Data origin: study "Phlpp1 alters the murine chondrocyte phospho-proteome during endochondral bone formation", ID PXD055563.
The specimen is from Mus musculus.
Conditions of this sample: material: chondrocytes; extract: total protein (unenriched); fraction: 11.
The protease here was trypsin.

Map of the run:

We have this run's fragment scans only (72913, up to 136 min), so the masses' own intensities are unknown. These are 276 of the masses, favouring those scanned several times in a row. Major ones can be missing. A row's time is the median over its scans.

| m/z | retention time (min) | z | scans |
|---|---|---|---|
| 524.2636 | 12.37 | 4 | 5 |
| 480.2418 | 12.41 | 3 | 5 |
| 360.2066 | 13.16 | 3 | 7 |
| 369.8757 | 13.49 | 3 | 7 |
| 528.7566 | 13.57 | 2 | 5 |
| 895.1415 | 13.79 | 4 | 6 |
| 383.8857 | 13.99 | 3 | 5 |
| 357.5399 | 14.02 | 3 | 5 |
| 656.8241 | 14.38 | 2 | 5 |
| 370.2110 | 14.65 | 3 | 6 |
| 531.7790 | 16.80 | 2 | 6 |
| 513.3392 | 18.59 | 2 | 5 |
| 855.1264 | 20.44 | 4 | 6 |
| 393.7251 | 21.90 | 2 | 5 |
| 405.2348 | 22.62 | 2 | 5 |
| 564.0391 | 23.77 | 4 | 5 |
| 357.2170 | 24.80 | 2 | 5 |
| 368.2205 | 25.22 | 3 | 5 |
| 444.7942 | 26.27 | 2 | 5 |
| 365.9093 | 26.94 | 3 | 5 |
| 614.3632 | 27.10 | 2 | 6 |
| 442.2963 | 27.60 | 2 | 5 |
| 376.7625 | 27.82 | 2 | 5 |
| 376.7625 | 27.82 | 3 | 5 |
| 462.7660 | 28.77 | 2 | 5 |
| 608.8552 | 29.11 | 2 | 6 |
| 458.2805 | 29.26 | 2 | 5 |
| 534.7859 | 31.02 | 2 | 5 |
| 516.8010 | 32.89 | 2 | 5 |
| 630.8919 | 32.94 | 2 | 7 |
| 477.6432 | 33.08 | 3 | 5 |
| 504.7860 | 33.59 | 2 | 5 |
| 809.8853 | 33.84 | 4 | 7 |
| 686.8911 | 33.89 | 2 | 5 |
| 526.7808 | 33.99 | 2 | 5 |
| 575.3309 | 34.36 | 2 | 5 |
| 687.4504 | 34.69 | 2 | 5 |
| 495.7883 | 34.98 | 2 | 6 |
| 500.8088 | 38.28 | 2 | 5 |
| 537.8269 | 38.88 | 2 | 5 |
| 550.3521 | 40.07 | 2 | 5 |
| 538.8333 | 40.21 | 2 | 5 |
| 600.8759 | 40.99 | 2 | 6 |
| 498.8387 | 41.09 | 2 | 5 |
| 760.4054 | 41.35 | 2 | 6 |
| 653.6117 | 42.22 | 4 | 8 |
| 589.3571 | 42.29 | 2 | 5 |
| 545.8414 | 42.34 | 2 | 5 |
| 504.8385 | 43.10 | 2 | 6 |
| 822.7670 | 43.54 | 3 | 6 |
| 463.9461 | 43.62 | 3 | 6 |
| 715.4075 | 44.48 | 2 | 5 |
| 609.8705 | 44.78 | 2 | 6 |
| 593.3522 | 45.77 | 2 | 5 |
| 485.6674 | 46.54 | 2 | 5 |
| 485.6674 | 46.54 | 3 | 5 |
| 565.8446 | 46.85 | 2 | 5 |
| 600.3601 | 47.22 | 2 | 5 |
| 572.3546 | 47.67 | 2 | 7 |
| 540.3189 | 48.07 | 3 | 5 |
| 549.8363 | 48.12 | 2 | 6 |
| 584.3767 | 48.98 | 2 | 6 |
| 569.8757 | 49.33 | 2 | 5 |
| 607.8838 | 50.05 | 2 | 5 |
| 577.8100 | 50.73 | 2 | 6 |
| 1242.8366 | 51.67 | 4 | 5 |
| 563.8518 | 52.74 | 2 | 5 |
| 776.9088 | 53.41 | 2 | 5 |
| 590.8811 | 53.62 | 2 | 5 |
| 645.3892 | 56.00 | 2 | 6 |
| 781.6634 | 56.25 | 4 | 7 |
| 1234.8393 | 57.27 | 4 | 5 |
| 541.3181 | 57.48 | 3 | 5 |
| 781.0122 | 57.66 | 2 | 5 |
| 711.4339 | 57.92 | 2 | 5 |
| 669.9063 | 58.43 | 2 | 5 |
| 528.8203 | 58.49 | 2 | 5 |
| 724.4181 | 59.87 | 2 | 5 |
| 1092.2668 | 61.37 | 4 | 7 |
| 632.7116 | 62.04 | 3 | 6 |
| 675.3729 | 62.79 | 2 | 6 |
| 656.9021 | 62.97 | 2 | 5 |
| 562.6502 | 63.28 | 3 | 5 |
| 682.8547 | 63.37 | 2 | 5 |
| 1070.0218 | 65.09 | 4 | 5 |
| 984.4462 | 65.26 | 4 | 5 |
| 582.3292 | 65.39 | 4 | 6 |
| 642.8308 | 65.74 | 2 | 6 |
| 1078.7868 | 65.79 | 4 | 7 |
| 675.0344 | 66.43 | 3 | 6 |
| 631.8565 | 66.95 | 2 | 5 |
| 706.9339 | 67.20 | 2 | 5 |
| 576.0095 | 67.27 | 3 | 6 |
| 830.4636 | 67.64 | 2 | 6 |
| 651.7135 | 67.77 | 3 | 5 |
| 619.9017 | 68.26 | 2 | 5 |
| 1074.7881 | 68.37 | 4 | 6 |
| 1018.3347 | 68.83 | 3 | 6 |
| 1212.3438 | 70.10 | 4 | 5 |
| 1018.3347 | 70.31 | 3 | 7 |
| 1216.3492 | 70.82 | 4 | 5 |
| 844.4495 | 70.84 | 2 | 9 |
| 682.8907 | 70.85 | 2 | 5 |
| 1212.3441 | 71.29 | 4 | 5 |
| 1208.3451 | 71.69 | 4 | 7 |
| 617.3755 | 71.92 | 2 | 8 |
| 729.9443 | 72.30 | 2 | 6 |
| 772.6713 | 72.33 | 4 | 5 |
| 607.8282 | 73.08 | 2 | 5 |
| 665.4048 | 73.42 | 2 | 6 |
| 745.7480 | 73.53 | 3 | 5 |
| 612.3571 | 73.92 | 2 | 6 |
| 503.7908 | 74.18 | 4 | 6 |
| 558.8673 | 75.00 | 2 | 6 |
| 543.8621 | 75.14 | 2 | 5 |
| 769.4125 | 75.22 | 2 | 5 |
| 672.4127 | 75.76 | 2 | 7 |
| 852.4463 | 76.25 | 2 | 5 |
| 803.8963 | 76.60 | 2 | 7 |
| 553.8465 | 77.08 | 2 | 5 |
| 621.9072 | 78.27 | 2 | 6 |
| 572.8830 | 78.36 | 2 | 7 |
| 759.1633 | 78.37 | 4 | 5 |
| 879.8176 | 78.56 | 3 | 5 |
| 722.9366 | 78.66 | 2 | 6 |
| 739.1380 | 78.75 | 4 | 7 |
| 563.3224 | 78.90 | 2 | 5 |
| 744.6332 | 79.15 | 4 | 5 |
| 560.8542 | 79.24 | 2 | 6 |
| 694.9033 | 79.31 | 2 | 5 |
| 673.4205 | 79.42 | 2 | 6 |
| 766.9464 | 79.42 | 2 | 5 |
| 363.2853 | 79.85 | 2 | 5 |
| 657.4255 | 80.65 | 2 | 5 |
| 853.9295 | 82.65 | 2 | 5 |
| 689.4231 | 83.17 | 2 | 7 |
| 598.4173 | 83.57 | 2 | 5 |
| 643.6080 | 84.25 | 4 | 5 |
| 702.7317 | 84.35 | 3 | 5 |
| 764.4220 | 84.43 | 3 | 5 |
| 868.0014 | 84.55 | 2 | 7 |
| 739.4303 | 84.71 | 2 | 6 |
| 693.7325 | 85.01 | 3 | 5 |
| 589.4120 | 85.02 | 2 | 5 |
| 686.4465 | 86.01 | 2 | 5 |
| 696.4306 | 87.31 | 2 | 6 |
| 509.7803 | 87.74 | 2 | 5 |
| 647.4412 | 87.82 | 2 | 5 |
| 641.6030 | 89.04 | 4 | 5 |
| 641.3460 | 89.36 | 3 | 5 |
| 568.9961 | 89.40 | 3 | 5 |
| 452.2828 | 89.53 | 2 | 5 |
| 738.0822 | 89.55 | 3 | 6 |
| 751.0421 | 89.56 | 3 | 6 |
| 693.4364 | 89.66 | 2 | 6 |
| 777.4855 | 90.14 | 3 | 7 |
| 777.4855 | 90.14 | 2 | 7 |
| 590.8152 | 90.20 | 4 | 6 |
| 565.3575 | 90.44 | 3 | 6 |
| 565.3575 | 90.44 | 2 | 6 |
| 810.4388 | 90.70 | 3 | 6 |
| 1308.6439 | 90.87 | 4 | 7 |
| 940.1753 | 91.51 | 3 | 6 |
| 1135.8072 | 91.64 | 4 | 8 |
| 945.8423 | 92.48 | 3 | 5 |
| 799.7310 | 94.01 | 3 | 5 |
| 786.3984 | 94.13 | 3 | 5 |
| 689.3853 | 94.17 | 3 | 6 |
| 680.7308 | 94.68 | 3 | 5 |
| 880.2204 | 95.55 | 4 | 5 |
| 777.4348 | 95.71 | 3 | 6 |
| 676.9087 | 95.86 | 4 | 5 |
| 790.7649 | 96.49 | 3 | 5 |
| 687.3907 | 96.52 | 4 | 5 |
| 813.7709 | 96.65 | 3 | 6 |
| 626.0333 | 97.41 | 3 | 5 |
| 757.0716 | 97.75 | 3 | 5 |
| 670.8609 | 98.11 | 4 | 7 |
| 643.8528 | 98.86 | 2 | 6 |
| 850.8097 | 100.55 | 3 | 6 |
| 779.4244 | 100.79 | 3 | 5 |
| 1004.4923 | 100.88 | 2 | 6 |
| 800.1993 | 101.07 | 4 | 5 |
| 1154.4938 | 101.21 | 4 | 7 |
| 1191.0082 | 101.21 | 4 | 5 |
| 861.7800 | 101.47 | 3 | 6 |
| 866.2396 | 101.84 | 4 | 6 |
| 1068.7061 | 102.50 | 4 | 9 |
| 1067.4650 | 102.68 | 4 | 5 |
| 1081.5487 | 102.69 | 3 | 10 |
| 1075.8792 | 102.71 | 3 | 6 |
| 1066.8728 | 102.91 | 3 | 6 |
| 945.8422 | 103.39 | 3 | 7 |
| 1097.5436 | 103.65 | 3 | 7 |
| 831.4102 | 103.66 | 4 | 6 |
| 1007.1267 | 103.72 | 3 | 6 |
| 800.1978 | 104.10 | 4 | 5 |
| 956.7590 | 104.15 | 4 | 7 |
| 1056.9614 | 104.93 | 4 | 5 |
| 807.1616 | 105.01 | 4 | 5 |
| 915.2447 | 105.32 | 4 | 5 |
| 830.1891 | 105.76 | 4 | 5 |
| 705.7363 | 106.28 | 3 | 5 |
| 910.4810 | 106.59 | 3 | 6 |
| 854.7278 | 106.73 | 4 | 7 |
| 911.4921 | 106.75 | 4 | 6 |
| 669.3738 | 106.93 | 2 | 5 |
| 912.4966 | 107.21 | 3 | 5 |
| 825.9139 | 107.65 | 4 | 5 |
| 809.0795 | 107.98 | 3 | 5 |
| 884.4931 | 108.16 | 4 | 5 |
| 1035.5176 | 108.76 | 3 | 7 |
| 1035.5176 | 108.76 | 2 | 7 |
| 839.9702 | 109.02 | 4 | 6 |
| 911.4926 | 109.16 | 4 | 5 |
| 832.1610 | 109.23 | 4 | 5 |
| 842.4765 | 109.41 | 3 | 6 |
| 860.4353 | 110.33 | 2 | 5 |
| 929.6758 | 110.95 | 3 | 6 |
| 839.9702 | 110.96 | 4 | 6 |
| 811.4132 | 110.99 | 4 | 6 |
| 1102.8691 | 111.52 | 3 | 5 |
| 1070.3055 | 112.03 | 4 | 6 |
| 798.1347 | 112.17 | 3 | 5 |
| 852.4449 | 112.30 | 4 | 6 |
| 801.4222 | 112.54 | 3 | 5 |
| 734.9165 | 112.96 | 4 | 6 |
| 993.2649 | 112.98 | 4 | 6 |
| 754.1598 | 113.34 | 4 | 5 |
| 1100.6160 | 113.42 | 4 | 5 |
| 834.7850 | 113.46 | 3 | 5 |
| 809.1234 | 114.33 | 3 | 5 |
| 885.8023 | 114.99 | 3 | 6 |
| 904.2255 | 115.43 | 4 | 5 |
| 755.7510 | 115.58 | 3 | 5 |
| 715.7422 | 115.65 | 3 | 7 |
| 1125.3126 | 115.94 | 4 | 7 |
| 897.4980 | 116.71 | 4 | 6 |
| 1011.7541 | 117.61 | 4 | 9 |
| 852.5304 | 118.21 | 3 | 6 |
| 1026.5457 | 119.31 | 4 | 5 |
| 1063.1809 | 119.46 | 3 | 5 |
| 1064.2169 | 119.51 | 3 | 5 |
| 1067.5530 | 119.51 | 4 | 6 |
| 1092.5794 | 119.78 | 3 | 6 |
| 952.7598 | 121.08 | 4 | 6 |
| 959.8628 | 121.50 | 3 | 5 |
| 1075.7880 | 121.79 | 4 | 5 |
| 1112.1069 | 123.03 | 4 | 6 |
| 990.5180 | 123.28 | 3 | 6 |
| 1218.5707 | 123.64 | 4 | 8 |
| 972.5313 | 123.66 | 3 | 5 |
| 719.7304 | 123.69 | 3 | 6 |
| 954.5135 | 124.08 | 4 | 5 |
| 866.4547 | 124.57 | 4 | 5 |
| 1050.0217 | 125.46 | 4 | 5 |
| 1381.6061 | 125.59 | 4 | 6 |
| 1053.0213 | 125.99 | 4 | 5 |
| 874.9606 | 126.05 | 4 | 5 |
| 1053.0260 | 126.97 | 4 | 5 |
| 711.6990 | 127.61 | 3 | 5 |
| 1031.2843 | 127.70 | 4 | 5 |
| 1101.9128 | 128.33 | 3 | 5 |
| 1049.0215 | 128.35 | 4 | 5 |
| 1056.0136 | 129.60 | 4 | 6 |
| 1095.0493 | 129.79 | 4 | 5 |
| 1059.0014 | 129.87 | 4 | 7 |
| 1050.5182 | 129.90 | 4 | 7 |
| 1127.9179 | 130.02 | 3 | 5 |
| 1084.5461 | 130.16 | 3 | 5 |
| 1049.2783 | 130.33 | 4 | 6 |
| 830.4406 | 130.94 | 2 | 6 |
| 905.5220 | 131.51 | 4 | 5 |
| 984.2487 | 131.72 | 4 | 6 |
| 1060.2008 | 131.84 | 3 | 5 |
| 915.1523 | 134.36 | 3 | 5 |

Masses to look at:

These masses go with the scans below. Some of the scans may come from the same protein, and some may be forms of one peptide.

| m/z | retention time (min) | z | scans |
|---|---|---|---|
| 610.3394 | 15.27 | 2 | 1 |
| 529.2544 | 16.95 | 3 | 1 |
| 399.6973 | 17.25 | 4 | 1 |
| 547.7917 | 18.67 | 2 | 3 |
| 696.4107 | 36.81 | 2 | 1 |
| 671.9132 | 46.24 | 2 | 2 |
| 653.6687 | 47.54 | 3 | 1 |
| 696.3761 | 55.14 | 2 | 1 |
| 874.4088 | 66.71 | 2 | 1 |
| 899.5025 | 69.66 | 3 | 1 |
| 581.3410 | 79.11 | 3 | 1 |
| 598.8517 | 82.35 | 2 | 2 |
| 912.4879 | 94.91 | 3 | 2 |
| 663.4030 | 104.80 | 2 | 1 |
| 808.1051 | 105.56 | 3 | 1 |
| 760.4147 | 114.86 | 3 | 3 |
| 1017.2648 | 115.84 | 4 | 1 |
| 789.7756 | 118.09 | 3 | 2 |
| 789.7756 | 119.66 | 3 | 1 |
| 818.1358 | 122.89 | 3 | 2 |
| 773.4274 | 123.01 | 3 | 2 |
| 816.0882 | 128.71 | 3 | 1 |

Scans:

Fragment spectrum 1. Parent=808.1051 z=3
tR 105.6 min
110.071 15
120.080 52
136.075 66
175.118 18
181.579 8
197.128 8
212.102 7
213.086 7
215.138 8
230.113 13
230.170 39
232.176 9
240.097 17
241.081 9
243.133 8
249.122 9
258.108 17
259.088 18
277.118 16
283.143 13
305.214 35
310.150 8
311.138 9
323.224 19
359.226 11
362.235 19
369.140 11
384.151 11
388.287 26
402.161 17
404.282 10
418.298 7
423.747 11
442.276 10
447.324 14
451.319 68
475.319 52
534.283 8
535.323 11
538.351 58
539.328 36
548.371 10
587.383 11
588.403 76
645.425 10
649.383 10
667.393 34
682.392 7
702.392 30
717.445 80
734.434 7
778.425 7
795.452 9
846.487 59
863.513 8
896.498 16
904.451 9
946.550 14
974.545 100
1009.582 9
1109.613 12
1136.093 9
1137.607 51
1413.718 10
Best hit: [+304.2071]-GILEEQYFELTQESK[+304.2071] (99%)
Protein: Rho-associated protein kinase 1 (Rock1, P70335)
Fragment annotation:
974.545: b6
717.445: b4
588.403: b3
451.319: y1
136.075: imm. Y
846.487: b5
538.351: y2
120.080: imm. F
475.319: b2
1137.607: b7
305.214: whole tag
667.393: y3
362.235: b1
258.108: internal-EQ
240.097: internal-EQ-H2O
896.498: y5
277.118: internal-FE
447.324: a2
946.550: a6
283.143: internal-YF-CO
230.113: internal-TQ
1109.613: a7
649.383: y3-H2O
1413.718: b9
795.452: y4
1009.582: y6
311.138: internal-YF
249.122: internal-FE-CO
215.138: internal-LT
243.133: internal-LE
197.128: internal-LT-H2O
212.102: internal-TQ-H2O
778.425: y4-NH3

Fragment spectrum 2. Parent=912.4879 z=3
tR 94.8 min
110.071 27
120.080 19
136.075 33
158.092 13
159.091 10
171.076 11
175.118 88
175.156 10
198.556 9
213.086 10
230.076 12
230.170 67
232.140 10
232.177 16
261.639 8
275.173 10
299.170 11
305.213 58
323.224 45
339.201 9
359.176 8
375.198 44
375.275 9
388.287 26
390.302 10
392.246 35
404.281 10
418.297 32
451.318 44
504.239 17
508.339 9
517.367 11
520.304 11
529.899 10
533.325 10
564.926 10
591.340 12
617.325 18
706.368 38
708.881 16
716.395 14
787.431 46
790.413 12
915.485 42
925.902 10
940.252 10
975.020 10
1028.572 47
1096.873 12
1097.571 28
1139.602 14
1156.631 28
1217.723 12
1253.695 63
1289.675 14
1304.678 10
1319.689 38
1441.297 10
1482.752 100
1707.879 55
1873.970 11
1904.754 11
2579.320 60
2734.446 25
Best hit: [+304.2071]-SQADK[+304.2071]DYYQLQAVLEAER (99%)
Protein: Rho-associated protein kinase 1 (Rock1, P70335)
Fragment annotation:
1482.752: y12
175.118: y1
1253.695: b6
305.213: whole tag
1707.879: b9
1028.572: y9
787.431: y7
375.198: y3
915.485: y8
706.368: b4
1319.689: y11
392.246: b1
136.075: imm. Y
1156.631: y10
617.325: y5
504.239: y4
708.881: b7++
716.395: y6
1139.602: y10-NH3
158.092: y1-NH3
591.340: b3
790.413: b8++
520.304: b2
299.170: internal-QAV
975.020: b11++

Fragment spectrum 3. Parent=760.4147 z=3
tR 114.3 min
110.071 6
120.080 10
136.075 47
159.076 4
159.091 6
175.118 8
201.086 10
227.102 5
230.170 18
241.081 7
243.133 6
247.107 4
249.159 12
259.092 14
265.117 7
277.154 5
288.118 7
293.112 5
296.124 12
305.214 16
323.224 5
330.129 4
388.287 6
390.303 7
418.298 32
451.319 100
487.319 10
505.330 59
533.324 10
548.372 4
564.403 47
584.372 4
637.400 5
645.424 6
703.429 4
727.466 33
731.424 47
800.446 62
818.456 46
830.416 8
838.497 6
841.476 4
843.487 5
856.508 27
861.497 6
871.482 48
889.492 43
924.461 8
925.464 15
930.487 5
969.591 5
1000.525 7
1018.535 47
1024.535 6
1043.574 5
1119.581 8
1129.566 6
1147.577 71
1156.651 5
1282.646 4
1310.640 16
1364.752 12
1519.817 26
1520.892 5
Best hit: [+304.2071]-LSPESAEEYIEYLK[+304.2071] (99%)
Protein: Pre-mRNA-splicing factor SYF1 (Xab2, Q9DCD2)
Fragment annotation:
451.319: y1
1147.577: b8
800.446: b5-H2O
505.330: b2
871.482: b6-H2O
564.403: y2
731.424: b4
136.075: imm. Y
1018.535: b7
818.456: b5
889.492: b6
727.466: y3
418.298: b1
856.508: y4
1310.640: b9
305.214: whole tag
259.092: internal-EE
249.159: internal-YI-CO
487.319: b2-H2O
201.086: internal-AE
1119.581: a8
830.416: y11-H2O++
390.303: a1
1000.525: b7-H2O
241.081: internal-EE-H2O
288.118: internal-ESA
265.117: internal-EY-CO
838.497: y4-H2O
243.133: internal-IE
861.497: a6
1129.566: b8-H2O
293.112: internal-EY
227.102: internal-PE
969.591: y5
277.154: internal-YI
584.372: b3-H2O
159.076: internal-SA
1282.646: a9
703.429: a4
330.129: internal-AEE

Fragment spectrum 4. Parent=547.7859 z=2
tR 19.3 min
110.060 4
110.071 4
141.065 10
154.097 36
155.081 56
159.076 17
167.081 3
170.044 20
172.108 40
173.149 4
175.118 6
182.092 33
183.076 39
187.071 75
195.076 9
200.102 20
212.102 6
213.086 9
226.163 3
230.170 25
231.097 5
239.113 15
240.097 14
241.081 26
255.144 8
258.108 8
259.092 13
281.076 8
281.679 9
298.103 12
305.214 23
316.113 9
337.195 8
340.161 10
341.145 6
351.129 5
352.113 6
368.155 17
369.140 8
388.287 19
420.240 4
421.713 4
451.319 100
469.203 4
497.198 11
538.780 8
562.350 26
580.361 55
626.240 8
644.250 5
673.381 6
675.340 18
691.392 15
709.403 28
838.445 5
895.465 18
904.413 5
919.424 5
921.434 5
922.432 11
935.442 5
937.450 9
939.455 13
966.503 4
Best hit: QAGEEEK[+304.2071] (99%)
Protein: ATP-binding cassette sub-family F member 1 (Abcf1, Q6P542) (or a close relative)
Fragment annotation:
451.319: y1
187.071: internal-GE
580.361: y2
172.108: a2
183.076: b2-NH3
182.092: b2-H2O
709.403: y3
241.081: internal-EE-H2O
562.350: y2-H2O
305.214: whole tag
200.102: b2
895.465: y5
368.155: b4-H2O
159.076: internal-GE-CO
691.392: y3-H2O
239.113: b3-H2O
240.097: b3-NH3
259.092: internal-EE
298.103: internal-GEE-H2O
497.198: b5-H2O
316.113: internal-GEE
626.240: b6-H2O
369.140: b4-NH3
538.780: prec-H2O++
258.108: internal-AGE
231.097: internal-EE-CO
644.250: b6
838.445: y4
966.503: y6

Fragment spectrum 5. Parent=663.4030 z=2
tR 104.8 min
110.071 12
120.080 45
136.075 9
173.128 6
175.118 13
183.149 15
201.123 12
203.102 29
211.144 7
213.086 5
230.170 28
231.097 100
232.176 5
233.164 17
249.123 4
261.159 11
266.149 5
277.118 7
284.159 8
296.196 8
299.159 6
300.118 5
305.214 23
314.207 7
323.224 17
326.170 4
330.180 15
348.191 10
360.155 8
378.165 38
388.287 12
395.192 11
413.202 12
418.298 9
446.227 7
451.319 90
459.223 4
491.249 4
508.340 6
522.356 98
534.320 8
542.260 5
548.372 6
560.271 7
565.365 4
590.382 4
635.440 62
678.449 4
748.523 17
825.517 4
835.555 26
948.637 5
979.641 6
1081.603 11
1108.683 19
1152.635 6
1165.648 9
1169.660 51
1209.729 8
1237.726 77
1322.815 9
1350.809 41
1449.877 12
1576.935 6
Best hit: TEFLSLLAK[+304.2071] (99%)
Protein: Unconventional myosin-Ie (Myo1e, E9Q634)
Fragment annotation:
231.097: b2
522.356: y2
451.319: y1
635.440: y3
120.080: imm. F
378.165: b3
203.102: a2
835.555: y5
305.214: whole tag
233.164: internal-FL-CO
748.523: y4
330.180: internal-FLS-H2O
201.123: internal-LS
261.159: internal-FL
348.191: internal-FLS
360.155: b3-H2O
296.196: internal-LSL-H2O
277.118: internal-EF
560.271: b5-H2O
314.207: internal-LSL
173.128: internal-LS-CO
213.086: b2-H2O
948.637: y6
249.123: internal-EF-CO
491.249: b4

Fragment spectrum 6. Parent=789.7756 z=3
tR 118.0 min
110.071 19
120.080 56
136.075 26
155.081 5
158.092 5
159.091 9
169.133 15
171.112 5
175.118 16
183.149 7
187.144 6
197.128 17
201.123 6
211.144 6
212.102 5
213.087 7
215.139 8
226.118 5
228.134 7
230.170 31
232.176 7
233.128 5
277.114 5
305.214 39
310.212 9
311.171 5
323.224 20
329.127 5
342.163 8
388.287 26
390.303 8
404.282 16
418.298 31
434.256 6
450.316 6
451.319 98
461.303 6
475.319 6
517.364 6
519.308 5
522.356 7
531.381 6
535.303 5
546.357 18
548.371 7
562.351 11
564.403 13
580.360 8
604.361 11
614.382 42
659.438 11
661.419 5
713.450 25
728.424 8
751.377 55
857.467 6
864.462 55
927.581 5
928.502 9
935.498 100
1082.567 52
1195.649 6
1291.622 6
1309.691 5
Best hit: [+304.2071]-TESEIAFLGGMTIVYK[+304.2071] (99%)
Protein: Coatomer subunit zeta-2 (Copz2, Q9JHH9)
Fragment annotation:
935.498: b6
451.319: y1
120.080: imm. F
864.462: b5
751.377: b4
1082.567: b7
614.382: y2
305.214: whole tag
136.075: imm. Y
713.450: y3
197.128: internal-TI-H2O
215.139: internal-TI
228.134: internal-LGG
1195.649: b8
187.144: internal-TI-CO
171.112: internal-LG
927.581: y5
1309.691: b10
535.303: b2

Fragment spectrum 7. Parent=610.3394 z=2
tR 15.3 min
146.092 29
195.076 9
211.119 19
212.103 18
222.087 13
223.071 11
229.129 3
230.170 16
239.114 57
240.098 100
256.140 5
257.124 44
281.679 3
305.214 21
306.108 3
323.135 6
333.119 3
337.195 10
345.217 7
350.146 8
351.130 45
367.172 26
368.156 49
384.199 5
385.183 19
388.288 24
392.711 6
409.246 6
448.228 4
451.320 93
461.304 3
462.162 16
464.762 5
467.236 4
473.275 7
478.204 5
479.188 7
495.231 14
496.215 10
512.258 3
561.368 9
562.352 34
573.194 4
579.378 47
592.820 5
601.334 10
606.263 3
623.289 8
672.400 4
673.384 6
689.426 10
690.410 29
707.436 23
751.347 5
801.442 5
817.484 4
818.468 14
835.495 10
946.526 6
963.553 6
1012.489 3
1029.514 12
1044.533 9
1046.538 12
Best hit: QQQQQQK[+304.2071] (99%)
Protein: ATP-binding cassette sub-family F member 1 (Abcf1, Q6P542) (or a close relative)
Fragment annotation:
240.098: b2-NH3
451.320: y1
239.114: b2-H2O
368.156: b3-NH3
579.378: y2
257.124: b2
562.352: y2-NH3
690.410: y3-NH3
367.172: b3-H2O
707.436: y3
305.214: whole tag
385.183: b3
818.468: y4-NH3
495.231: b4-H2O
835.495: y4
601.334: prec-H2O++
496.215: b4-NH3
689.426: y3-H2O
561.368: y2-H2O
623.289: b5-H2O
946.526: y5-NH3
963.553: y5
751.347: b6-H2O
817.484: y4-H2O
229.129: a2

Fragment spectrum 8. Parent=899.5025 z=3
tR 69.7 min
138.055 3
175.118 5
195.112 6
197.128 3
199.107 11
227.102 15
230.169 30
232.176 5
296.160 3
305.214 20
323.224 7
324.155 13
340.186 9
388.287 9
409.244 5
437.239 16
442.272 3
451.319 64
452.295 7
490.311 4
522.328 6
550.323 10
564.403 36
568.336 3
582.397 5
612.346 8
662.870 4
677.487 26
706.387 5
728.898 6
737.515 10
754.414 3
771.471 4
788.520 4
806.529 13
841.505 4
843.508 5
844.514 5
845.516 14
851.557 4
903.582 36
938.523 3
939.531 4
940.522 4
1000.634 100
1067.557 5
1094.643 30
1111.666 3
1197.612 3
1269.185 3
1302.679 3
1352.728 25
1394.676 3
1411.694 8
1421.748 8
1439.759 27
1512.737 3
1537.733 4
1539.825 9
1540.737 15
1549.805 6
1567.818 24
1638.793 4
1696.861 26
Best hit: [+304.2071]-K[+304.2071]NQDEESQEPPELLK[+304.2071] (99%)
Protein: ATP-binding cassette sub-family F member 1 (Abcf1, Q6P542)
Fragment annotation:
1000.634: y6
451.319: y1
903.582: y5
564.403: y2
1094.643: b4
1439.759: b7
677.487: y3
1696.861: b9
1352.728: b6
1567.818: b8
305.214: whole tag
437.239: internal-PPEL
227.102: internal-EP
806.529: y4
324.155: internal-EPP
199.107: internal-EP-CO
550.323: internal-PPELL
737.515: b1
1539.825: a8
340.186: internal-PEL
612.346: b5++
1421.748: b7-H2O
452.295: y5++
728.898: y10-NH3++
1549.805: b8-H2O
195.112: internal-PP
788.520: y4-H2O
851.557: b2
490.311: b3++
1111.666: y7-H2O

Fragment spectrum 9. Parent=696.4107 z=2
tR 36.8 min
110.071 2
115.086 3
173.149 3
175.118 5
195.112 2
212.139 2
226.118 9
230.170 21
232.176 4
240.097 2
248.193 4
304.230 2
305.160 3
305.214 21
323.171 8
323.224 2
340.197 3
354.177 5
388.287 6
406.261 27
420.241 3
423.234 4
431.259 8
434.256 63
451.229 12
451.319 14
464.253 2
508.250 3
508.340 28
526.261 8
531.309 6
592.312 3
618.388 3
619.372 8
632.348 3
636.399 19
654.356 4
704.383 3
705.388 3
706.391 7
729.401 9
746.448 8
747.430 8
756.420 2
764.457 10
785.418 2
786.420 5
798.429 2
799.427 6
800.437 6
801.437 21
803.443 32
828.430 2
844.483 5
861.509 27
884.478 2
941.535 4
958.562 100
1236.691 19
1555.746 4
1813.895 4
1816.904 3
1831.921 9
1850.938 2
Best hit: [+304.2071]-EPPQQGK[+304.2071] (99%)
Protein: ATP-binding cassette sub-family F member 1 (Abcf1, Q6P542)
Fragment annotation:
958.562: y6
434.256: b1
508.340: y2
406.261: a1
861.509: y5
305.214: whole tag
636.399: y3
451.319: y1
451.229: internal-PPQQ
764.457: y4
226.118: internal-PQ
323.171: internal-PPQ
747.430: y4-NH3
431.259: y5++
619.372: y3-NH3
746.448: y4-H2O
531.309: b2
354.177: internal-PQQ
844.483: y5-NH3
941.535: y6-NH3
508.250: internal-PPQQG
618.388: y3-H2O
756.420: b4
195.112: internal-PP
884.478: b5

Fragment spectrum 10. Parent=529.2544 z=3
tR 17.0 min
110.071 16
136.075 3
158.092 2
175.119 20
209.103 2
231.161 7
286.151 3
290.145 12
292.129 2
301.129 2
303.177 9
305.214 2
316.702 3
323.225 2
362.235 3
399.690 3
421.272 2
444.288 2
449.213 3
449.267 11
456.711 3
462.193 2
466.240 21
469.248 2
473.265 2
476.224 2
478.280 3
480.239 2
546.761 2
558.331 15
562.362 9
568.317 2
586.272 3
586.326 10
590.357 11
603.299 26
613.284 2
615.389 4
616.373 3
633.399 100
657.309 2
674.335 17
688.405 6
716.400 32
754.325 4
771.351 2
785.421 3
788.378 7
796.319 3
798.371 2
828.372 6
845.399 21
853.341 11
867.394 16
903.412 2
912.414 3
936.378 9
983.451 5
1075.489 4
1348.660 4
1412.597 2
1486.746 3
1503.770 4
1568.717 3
Best hit: [+304.2071]-REC[+47.9847]GNAHYQR (90%)
Protein: Peptidyl-prolyl cis-trans isomerase FKBP8 (Fkbp8, O35465)
Fragment annotation:
603.299: y4
466.240: y3
845.399: y7
175.119: y1
674.335: y5
110.071: imm. H
590.357: b2
562.362: a2
303.177: y2
231.161: b1++
788.378: y6
828.372: y7-NH3
983.451: b6
456.711: b5++
136.075: imm. Y
586.272: y4-NH3
912.414: b5
399.690: b4++
286.151: y2-NH3
449.213: y3-NH3
771.351: y6-NH3
158.092: y1-NH3
209.103: internal-AH
292.129: internal-YQ
301.129: internal-HY
657.309: y5-NH3
798.371: b4
305.214: whole tag

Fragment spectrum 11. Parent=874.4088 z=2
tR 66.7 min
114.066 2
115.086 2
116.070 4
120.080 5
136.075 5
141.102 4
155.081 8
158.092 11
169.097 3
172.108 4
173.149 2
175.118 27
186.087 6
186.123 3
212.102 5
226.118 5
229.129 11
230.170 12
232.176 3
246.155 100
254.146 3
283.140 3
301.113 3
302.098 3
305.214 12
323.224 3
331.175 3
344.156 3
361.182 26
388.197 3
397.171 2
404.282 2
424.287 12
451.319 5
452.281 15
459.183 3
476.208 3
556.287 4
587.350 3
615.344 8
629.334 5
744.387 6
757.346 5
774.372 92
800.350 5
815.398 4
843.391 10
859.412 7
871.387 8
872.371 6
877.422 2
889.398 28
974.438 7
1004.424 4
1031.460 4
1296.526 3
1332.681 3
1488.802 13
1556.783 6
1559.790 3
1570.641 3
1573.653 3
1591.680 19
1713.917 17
Best hit: [+304.2071]-FYEDN[+0.9840]GQLDDAR (99%)
Protein: Pre-mRNA-splicing factor SYF1 (Xab2, Q9DCD2)
Fragment annotation:
246.155: y2
774.372: y7
889.398: y8
175.118: y1
361.182: y3
452.281: b1
424.287: a1
305.214: whole tag
158.092: y1-NH3
229.129: y2-NH3
871.387: y8-H2O
615.344: b2
859.412: b4
974.438: b5
186.087: internal-GQ
872.371: y8-NH3
744.387: b3
136.075: imm. Y
120.080: imm. F
757.346: y7-NH3
1004.424: y9
1031.460: b6
301.113: internal-N[+0.9840]GQ
459.183: y4-NH3
476.208: y4
344.156: y3-NH3
1296.526: y11
587.350: a2
302.098: internal-DDA

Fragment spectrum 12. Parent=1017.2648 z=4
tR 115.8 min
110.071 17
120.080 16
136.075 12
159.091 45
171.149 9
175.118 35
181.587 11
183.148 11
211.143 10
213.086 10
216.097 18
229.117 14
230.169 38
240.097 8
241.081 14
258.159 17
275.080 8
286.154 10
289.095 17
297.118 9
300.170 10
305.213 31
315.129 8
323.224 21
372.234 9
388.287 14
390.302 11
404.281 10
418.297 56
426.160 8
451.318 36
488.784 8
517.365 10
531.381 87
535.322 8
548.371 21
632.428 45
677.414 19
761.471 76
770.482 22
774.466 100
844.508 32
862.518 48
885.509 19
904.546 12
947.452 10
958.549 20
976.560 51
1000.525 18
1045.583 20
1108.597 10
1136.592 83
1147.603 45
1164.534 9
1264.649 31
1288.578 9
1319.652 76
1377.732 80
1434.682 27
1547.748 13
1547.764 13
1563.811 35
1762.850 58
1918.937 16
Best hit: [+304.2071]-LITETNC[+57.0215]QLWVVEEQGVSQIDGDFDDYK[+304.2071]R (99%)
Protein: ATP-binding cassette sub-family F member 1 (Abcf1, Q6P542)
Fragment annotation:
531.381: b2
1136.592: b7
1377.732: b9
1319.652: y8
761.471: b4
1762.850: y12
418.297: b1
976.560: b6
862.518: b5
632.428: b3
159.091: imm. W
1147.603: y6
1563.811: b10
175.118: y1
844.508: b5-H2O
1264.649: b8
305.213: whole tag
1434.682: y9
770.482: y3
958.549: b6-H2O
885.509: y4
216.097: internal-TN
289.095: internal-C[+57.0215]Q
258.159: internal-WV-CO
120.080: imm. F
1918.937: y14
229.117: internal-VE
1547.764: y10
136.075: imm. Y
390.302: a1
300.170: internal-LW
286.154: internal-WV
1108.597: a7
297.118: internal-EQG-H2O
315.129: internal-EQG
275.080: internal-NC[+57.0215]

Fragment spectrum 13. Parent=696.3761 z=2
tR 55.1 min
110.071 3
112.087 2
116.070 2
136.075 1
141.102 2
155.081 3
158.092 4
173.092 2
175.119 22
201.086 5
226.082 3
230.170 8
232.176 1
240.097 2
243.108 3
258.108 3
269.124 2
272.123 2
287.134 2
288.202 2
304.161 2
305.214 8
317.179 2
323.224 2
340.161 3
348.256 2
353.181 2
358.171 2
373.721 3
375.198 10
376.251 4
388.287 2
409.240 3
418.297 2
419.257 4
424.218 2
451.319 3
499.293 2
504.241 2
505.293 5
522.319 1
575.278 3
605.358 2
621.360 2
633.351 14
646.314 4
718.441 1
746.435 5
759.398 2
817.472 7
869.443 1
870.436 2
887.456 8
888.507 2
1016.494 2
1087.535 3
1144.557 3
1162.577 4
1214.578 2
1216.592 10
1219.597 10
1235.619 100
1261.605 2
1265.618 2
Best hit: [+304.2071]-AEQLAAEAER (99%)
Protein: Pre-mRNA-splicing factor SYF1 (Xab2, Q9DCD2)
Fragment annotation:
175.119: y1
633.351: b3
375.198: y3
887.456: y8
305.214: whole tag
817.472: b5
746.435: b4
505.293: b2
376.251: b1
646.314: y6
158.092: y1-NH3
575.278: y5
1016.494: y9
348.256: a1
888.507: b6
759.398: y7
272.123: internal-AAE
504.241: y4
287.134: y2-NH3
112.087: imm. R-NH3
358.171: y3-NH3
605.358: a3
870.436: y8-NH3
304.161: y2
718.441: a4
869.443: y8-H2O

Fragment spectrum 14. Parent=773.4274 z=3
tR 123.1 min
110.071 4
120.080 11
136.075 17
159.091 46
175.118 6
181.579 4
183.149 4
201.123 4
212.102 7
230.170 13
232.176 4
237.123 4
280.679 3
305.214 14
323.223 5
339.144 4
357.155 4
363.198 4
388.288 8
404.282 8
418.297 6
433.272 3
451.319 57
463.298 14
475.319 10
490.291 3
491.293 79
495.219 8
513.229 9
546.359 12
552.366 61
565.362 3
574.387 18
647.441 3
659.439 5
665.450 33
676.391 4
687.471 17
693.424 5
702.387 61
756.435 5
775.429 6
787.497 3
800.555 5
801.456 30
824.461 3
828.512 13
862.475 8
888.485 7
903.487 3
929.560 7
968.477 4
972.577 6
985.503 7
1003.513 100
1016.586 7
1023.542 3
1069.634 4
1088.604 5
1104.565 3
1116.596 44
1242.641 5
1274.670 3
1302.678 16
Best hit: [+304.2071]-WPNVSDIWSTYLTK[+304.2071] (99%)
Protein: Pre-mRNA-splicing factor SYF1 (Xab2, Q9DCD2)
Fragment annotation:
1003.513: b6
491.293: b1
552.366: y2
702.387: b3
451.319: y1
159.091: imm. W
1116.596: b7
665.450: y3
801.456: b4
136.075: imm. Y
1302.678: b8
305.214: whole tag
463.298: a1
828.512: y4
513.229: internal-PNVSD
1016.586: y6
212.102: internal-PN
985.503: b6-H2O
929.560: y5
888.485: b5
1088.604: a7
647.441: y3-H2O

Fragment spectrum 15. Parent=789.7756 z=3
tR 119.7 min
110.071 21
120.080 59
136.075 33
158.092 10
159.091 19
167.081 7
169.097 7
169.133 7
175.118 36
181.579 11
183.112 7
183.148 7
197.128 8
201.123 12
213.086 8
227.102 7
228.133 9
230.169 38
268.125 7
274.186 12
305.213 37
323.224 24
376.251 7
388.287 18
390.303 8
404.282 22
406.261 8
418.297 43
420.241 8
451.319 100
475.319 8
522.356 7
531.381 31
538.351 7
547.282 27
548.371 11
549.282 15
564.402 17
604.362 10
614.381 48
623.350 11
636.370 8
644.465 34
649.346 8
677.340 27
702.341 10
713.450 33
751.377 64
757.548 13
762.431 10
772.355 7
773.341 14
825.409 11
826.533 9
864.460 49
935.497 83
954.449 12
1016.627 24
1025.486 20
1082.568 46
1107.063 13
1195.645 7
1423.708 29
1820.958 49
Same precursor as scan 6, but 2 min later. The peaks in common include that scan's b4, b5, b6, b7, b8, y1, y2 and y3.
Best hit: [+304.2071]-TESEIAFLGGMTIVYK[+304.2071] (99%)
Protein: Coatomer subunit zeta-2 (Copz2, Q9JHH9)
Fragment annotation:
451.319: y1
935.497: b6
751.377: b4
120.080: imm. F
864.460: b5
614.381: y2
1082.568: b7
305.213: whole tag
136.075: imm. Y
713.450: y3
228.133: internal-LGG
826.533: y4
406.261: b1
1195.645: b8

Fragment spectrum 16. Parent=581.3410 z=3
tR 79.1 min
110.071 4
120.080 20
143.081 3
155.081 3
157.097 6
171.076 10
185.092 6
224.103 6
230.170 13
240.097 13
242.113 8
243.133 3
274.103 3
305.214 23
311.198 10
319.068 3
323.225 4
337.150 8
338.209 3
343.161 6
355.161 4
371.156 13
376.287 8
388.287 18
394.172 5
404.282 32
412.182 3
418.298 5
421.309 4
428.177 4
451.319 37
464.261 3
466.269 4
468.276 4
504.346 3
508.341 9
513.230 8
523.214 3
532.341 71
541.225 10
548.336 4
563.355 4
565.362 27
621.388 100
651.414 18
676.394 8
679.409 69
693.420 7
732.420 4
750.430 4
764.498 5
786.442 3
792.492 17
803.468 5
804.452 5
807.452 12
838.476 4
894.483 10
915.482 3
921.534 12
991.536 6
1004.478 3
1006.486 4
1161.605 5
Best hit: [+304.2071]-VQFLEQQNK[+304.2071] (99%)
Fragment annotation:
532.341: b2
679.409: b3
451.319: y1
404.282: b1
565.362: y2
305.214: whole tag
120.080: imm. F
651.414: a3
792.492: b4
921.534: b5
376.287: a1
676.394: y3-NH3
693.420: y3
804.452: y4-NH3
803.468: y4-H2O
764.498: a4
548.336: y2-NH3
504.346: a2
243.133: internal-LE

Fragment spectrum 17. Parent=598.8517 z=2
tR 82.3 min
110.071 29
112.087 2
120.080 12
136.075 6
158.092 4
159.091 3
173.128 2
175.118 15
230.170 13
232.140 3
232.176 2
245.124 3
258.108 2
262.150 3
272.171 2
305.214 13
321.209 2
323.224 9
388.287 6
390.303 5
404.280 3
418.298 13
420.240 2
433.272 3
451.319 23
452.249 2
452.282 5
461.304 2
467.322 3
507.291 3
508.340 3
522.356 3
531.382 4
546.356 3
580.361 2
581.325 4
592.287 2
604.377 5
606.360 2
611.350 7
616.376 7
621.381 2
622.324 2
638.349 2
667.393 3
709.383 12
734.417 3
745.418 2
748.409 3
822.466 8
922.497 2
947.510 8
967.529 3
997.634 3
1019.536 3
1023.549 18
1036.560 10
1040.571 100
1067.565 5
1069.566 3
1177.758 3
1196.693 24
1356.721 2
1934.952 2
Best hit: [+304.2071]-FEQLISR (99%)
Protein: Pre-mRNA-splicing factor SYF1 (Xab2, Q9DCD2)
Fragment annotation:
1196.693: prec
175.118: y1
305.214: whole tag
709.383: b3
120.080: imm. F
822.466: b4
616.376: y5
452.282: b1
581.325: b2
158.092: y1-NH3
245.124: y2-NH3
262.150: y2
112.087: imm. R-NH3
745.418: y6

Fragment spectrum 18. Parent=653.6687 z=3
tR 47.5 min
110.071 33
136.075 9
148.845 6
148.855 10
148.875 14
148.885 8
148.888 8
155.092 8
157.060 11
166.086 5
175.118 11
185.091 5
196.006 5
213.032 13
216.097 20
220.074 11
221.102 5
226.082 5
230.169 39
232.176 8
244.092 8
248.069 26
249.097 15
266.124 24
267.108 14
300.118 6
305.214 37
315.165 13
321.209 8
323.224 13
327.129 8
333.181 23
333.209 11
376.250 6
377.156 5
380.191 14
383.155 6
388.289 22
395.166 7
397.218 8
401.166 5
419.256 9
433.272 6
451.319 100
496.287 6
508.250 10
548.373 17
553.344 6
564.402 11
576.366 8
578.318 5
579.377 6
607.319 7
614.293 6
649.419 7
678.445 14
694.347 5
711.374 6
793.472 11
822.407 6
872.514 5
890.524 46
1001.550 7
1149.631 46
Best hit: SC[+57.0215]SQVLEHQPDNIK[+304.2071] (99%)
Protein: Peptidyl-prolyl cis-trans isomerase FKBP8 (Fkbp8, O35465)
Fragment annotation:
451.319: y1
890.524: y5
305.214: whole tag
110.071: imm. H
248.069: b2
678.445: y3
380.191: internal-LEH
315.165: internal-SQV
793.472: y4
220.074: a2
564.402: y2
508.250: internal-LEHQ
327.129: internal-PDN
395.166: internal-EHQ
1001.550: y6-NH3
578.318: y7++
377.156: internal-EHQ-H2O
872.514: y5-H2O

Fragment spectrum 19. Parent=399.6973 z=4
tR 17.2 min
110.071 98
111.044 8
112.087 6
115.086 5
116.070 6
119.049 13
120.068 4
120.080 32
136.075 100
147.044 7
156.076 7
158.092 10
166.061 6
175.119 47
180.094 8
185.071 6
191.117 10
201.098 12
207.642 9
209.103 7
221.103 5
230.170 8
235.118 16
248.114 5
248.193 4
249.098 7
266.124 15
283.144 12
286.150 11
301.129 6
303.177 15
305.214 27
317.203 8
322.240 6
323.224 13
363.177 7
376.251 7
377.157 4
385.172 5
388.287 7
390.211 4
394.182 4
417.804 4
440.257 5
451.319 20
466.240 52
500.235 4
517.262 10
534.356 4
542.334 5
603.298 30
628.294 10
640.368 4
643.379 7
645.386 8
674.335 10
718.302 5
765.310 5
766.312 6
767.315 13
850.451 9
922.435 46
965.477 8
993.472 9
Against scan 10, this peptide measures about 10.02 Da heavier. Shared peaks include scan 10's y1, y2, y3, y4 and y5. Moved by the same mass: scan 10's b5 to 922.435, b6 to 993.472.
Best hit: [+304.2071]-REC[+57.0215]GN[+0.9840]AHYQR (98%)
Protein: Peptidyl-prolyl cis-trans isomerase FKBP8 (Fkbp8, O35465)
Fragment annotation:
136.075: imm. Y
110.071: imm. H
466.240: y3
175.119: y1
922.435: b5
603.298: y4
305.214: whole tag
303.177: y2
286.150: y2-NH3
158.092: y1-NH3
674.335: y5
993.472: b6
965.477: a6
209.103: internal-AH
112.087: imm. R-NH3
301.129: internal-HY

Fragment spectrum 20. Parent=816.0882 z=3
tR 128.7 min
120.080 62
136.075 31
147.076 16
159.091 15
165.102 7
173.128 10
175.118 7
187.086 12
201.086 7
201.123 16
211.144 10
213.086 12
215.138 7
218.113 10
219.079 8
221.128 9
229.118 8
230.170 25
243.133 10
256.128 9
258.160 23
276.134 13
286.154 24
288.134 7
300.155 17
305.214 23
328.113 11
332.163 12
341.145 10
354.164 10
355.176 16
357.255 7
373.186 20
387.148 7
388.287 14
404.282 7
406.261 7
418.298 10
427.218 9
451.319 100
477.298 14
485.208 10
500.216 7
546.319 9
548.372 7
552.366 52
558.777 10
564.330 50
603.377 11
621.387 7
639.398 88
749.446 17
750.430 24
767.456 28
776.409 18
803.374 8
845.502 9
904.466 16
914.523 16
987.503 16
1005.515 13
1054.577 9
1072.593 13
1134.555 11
Best hit: VWSMLADLEESLGTFQSTK[+304.2071] (99%)
Protein: Pre-mRNA-splicing factor SYF1 (Xab2, Q9DCD2)
Fragment annotation:
451.319: y1
639.398: y3
120.080: imm. F
552.366: y2
767.456: y4
750.430: y4-NH3
286.154: b2
258.160: a2
305.214: whole tag
373.186: b3
300.155: internal-LAD
749.446: y4-H2O
355.176: b3-H2O
914.523: y5
201.123: internal-SL
159.091: imm. W
1072.593: y7
276.134: internal-FQ
332.163: internal-SML
243.133: internal-LE
173.128: internal-SL-CO
1054.577: y7-H2O
229.118: internal-DL
803.374: b7
219.079: internal-SM
215.138: internal-LE-CO
621.387: y3-H2O

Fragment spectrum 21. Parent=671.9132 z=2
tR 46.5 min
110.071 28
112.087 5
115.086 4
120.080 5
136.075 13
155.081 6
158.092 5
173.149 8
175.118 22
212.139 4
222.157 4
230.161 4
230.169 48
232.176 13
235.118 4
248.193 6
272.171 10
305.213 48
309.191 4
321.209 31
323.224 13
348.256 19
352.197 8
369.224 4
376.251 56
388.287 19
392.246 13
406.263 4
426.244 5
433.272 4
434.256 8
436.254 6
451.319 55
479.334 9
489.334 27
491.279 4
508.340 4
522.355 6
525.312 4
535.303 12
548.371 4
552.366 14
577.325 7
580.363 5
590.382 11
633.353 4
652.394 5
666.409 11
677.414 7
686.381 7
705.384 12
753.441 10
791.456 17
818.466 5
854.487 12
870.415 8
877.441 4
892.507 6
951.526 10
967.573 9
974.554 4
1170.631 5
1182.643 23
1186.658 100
Best hit: [+304.2071]-AITSNTK[+304.2071] (99%)
Protein: Peptidyl-prolyl cis-trans isomerase FKBP8 (Fkbp8, O35465)
Fragment annotation:
376.251: b1
451.319: y1
305.213: whole tag
489.334: b2
348.256: a1
791.456: b5
552.366: y2
854.487: y5
590.382: b3
666.409: y3
753.441: y4
967.573: y6
677.414: b4
892.507: b6
Looks chimeric with: [+304.2071]-SGQQIVGPPR, 2+, precursor 671.89. Ions: y1 175.118, y2 272.171, y3 369.224, y4 426.244, y5 525.312, b3 577.325, b4 705.384, b5 818.466, b7 974.554

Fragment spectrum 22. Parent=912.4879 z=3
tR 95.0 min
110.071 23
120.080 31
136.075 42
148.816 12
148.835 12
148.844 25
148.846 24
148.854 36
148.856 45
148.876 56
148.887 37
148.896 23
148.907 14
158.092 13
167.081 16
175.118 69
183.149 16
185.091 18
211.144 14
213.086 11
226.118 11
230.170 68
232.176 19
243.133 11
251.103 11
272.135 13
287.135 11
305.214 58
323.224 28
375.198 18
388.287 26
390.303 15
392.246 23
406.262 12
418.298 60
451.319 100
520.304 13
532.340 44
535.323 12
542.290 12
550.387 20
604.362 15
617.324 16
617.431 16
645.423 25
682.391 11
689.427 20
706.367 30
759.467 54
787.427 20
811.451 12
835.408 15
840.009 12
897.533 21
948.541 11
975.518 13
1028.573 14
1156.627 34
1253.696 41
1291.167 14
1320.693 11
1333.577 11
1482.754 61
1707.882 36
The same precursor as scan 2 and at about the same time. Recurring here: scan 2's b9, y1, y3, y5, y7, y9, y10 and y12.
Best hit: [+304.2071]-SQADK[+304.2071]DYYQLQAVLEAER (99%)
Protein: Rho-associated protein kinase 1 (Rock1, P70335)
Fragment annotation:
175.118: y1
1482.754: y12
305.214: whole tag
136.075: imm. Y
1253.696: b6
1707.882: b9
1156.627: y10
706.367: b4
392.246: b1
787.427: y7
375.198: y3
617.324: y5
1028.573: y9
520.304: b2
158.092: y1-NH3
287.135: y2-NH3

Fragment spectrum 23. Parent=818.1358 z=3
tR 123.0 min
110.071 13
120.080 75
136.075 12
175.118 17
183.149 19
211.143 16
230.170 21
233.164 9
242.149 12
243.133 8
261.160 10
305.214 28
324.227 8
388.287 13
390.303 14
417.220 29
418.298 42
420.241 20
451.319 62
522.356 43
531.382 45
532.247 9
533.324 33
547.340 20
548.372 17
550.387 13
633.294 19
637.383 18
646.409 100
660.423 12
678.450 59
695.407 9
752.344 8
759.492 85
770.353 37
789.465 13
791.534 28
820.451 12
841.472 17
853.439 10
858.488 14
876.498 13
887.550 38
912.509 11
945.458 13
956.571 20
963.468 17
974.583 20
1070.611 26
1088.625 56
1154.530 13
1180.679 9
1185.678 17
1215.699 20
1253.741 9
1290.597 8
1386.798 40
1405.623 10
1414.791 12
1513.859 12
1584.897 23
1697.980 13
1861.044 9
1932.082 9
Best hit: [+304.2071]-DIILQSNPLLEAFGN[+0.9840]AK[+304.2071] (99%)
Protein: Unconventional myosin-Ie (Myo1e, E9Q634) (or a close relative)
Fragment annotation:
646.409: b3
759.492: b4
120.080: imm. F
451.319: y1
1088.625: b7
522.356: y2
887.550: b5
533.324: b2
305.214: whole tag
1070.611: b7-H2O
956.571: b6-H2O
420.241: b1
974.583: b6
183.149: internal-PL-CO
637.383: y3
1185.678: b8
841.472: y5
211.143: internal-PL
242.149: internal-LQ
912.509: y6
243.133: internal-LE
324.227: internal-PLL

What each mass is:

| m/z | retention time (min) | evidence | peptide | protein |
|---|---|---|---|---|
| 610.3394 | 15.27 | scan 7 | QQQQQQK[+304.2071] | Abcf1 (or a close relative) |
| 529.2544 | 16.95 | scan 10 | [+304.2071]-REC[+47.9847]GNAHYQR | Fkbp8 |
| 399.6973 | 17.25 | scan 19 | [+304.2071]-REC[+57.0215]GN[+0.9840]AHYQR | Fkbp8 |
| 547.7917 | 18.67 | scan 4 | QAGEEEK[+304.2071] | Abcf1 (or a close relative) |
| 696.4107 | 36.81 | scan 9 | [+304.2071]-EPPQQGK[+304.2071] | Abcf1 |
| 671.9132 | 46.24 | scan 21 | [+304.2071]-AITSNTK[+304.2071] | Fkbp8 |
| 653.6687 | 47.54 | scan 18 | SC[+57.0215]SQVLEHQPDNIK[+304.2071] | Fkbp8 |
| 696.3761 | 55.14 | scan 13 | [+304.2071]-AEQLAAEAER | Xab2 |
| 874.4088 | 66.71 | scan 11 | [+304.2071]-FYEDN[+0.9840]GQLDDAR | Xab2 |
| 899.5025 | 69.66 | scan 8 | [+304.2071]-K[+304.2071]NQDEESQEPPELLK[+304.2071] | Abcf1 |
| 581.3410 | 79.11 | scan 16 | [+304.2071]-VQFLEQQNK[+304.2071] | - |
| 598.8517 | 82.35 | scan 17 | [+304.2071]-FEQLISR | Xab2 |
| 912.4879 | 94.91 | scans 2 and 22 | [+304.2071]-SQADK[+304.2071]DYYQLQAVLEAER | Rock1 |
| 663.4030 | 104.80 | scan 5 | TEFLSLLAK[+304.2071] | Myo1e |
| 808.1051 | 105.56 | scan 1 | [+304.2071]-GILEEQYFELTQESK[+304.2071] | Rock1 |
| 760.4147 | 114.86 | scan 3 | [+304.2071]-LSPESAEEYIEYLK[+304.2071] | Xab2 |
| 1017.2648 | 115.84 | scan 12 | [+304.2071]-LITETNC[+57.0215]QLWVVEEQGVSQIDGDFDDYK[+304.2071]R | Abcf1 |
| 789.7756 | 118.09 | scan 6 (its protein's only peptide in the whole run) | [+304.2071]-TESEIAFLGGMTIVYK[+304.2071] | Copz2 (rests on one peptide) |
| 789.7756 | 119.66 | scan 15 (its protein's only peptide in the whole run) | [+304.2071]-TESEIAFLGGMTIVYK[+304.2071] | Copz2 (rests on one peptide) |
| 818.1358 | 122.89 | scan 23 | [+304.2071]-DIILQSNPLLEAFGN[+0.9840]AK[+304.2071] | Myo1e (or a close relative) |
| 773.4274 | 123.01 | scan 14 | [+304.2071]-WPNVSDIWSTYLTK[+304.2071] | Xab2 |
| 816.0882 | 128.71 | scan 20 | VWSMLADLEESLGTFQSTK[+304.2071] | Xab2 |

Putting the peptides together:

- Scans 1, 2 and 22: 2 peptides of Rho-associated protein kinase 1 (Rock1, P70335). These scans cover residues 597-614 and 907-921 of its 1354 residues.
- Scans 3, 11, 13, 14, 17 and 20: 6 peptides of Pre-mRNA-splicing factor SYF1 (Xab2, Q9DCD2). These scans cover residues 175-188, 334-340, 404-415, 486-504, 550-563 and 776-785 of its 855 residues.
- Scans 4, 7, 8, 9 and 12: 5 peptides of ATP-binding cassette sub-family F member 1 (Abcf1, Q6P542). These scans cover residues 51-57, 66-72, 208-214, 581-595 and 793-821 of its 837 residues. 2 of the peptides could also come from a close relative.
- Scans 5 and 23: 2 peptides of Unconventional myosin-Ie (Myo1e, E9Q634). These scans cover residues 144-160 and 851-859 of its 1107 residues. 1 of the peptides could also come from a close relative.
- Scans 10, 18, 19 and 21: 3 peptides of Peptidyl-prolyl cis-trans isomerase FKBP8 (Fkbp8, O35465). These scans cover residues 215-224, 240-246 and 284-297 of its 402 residues.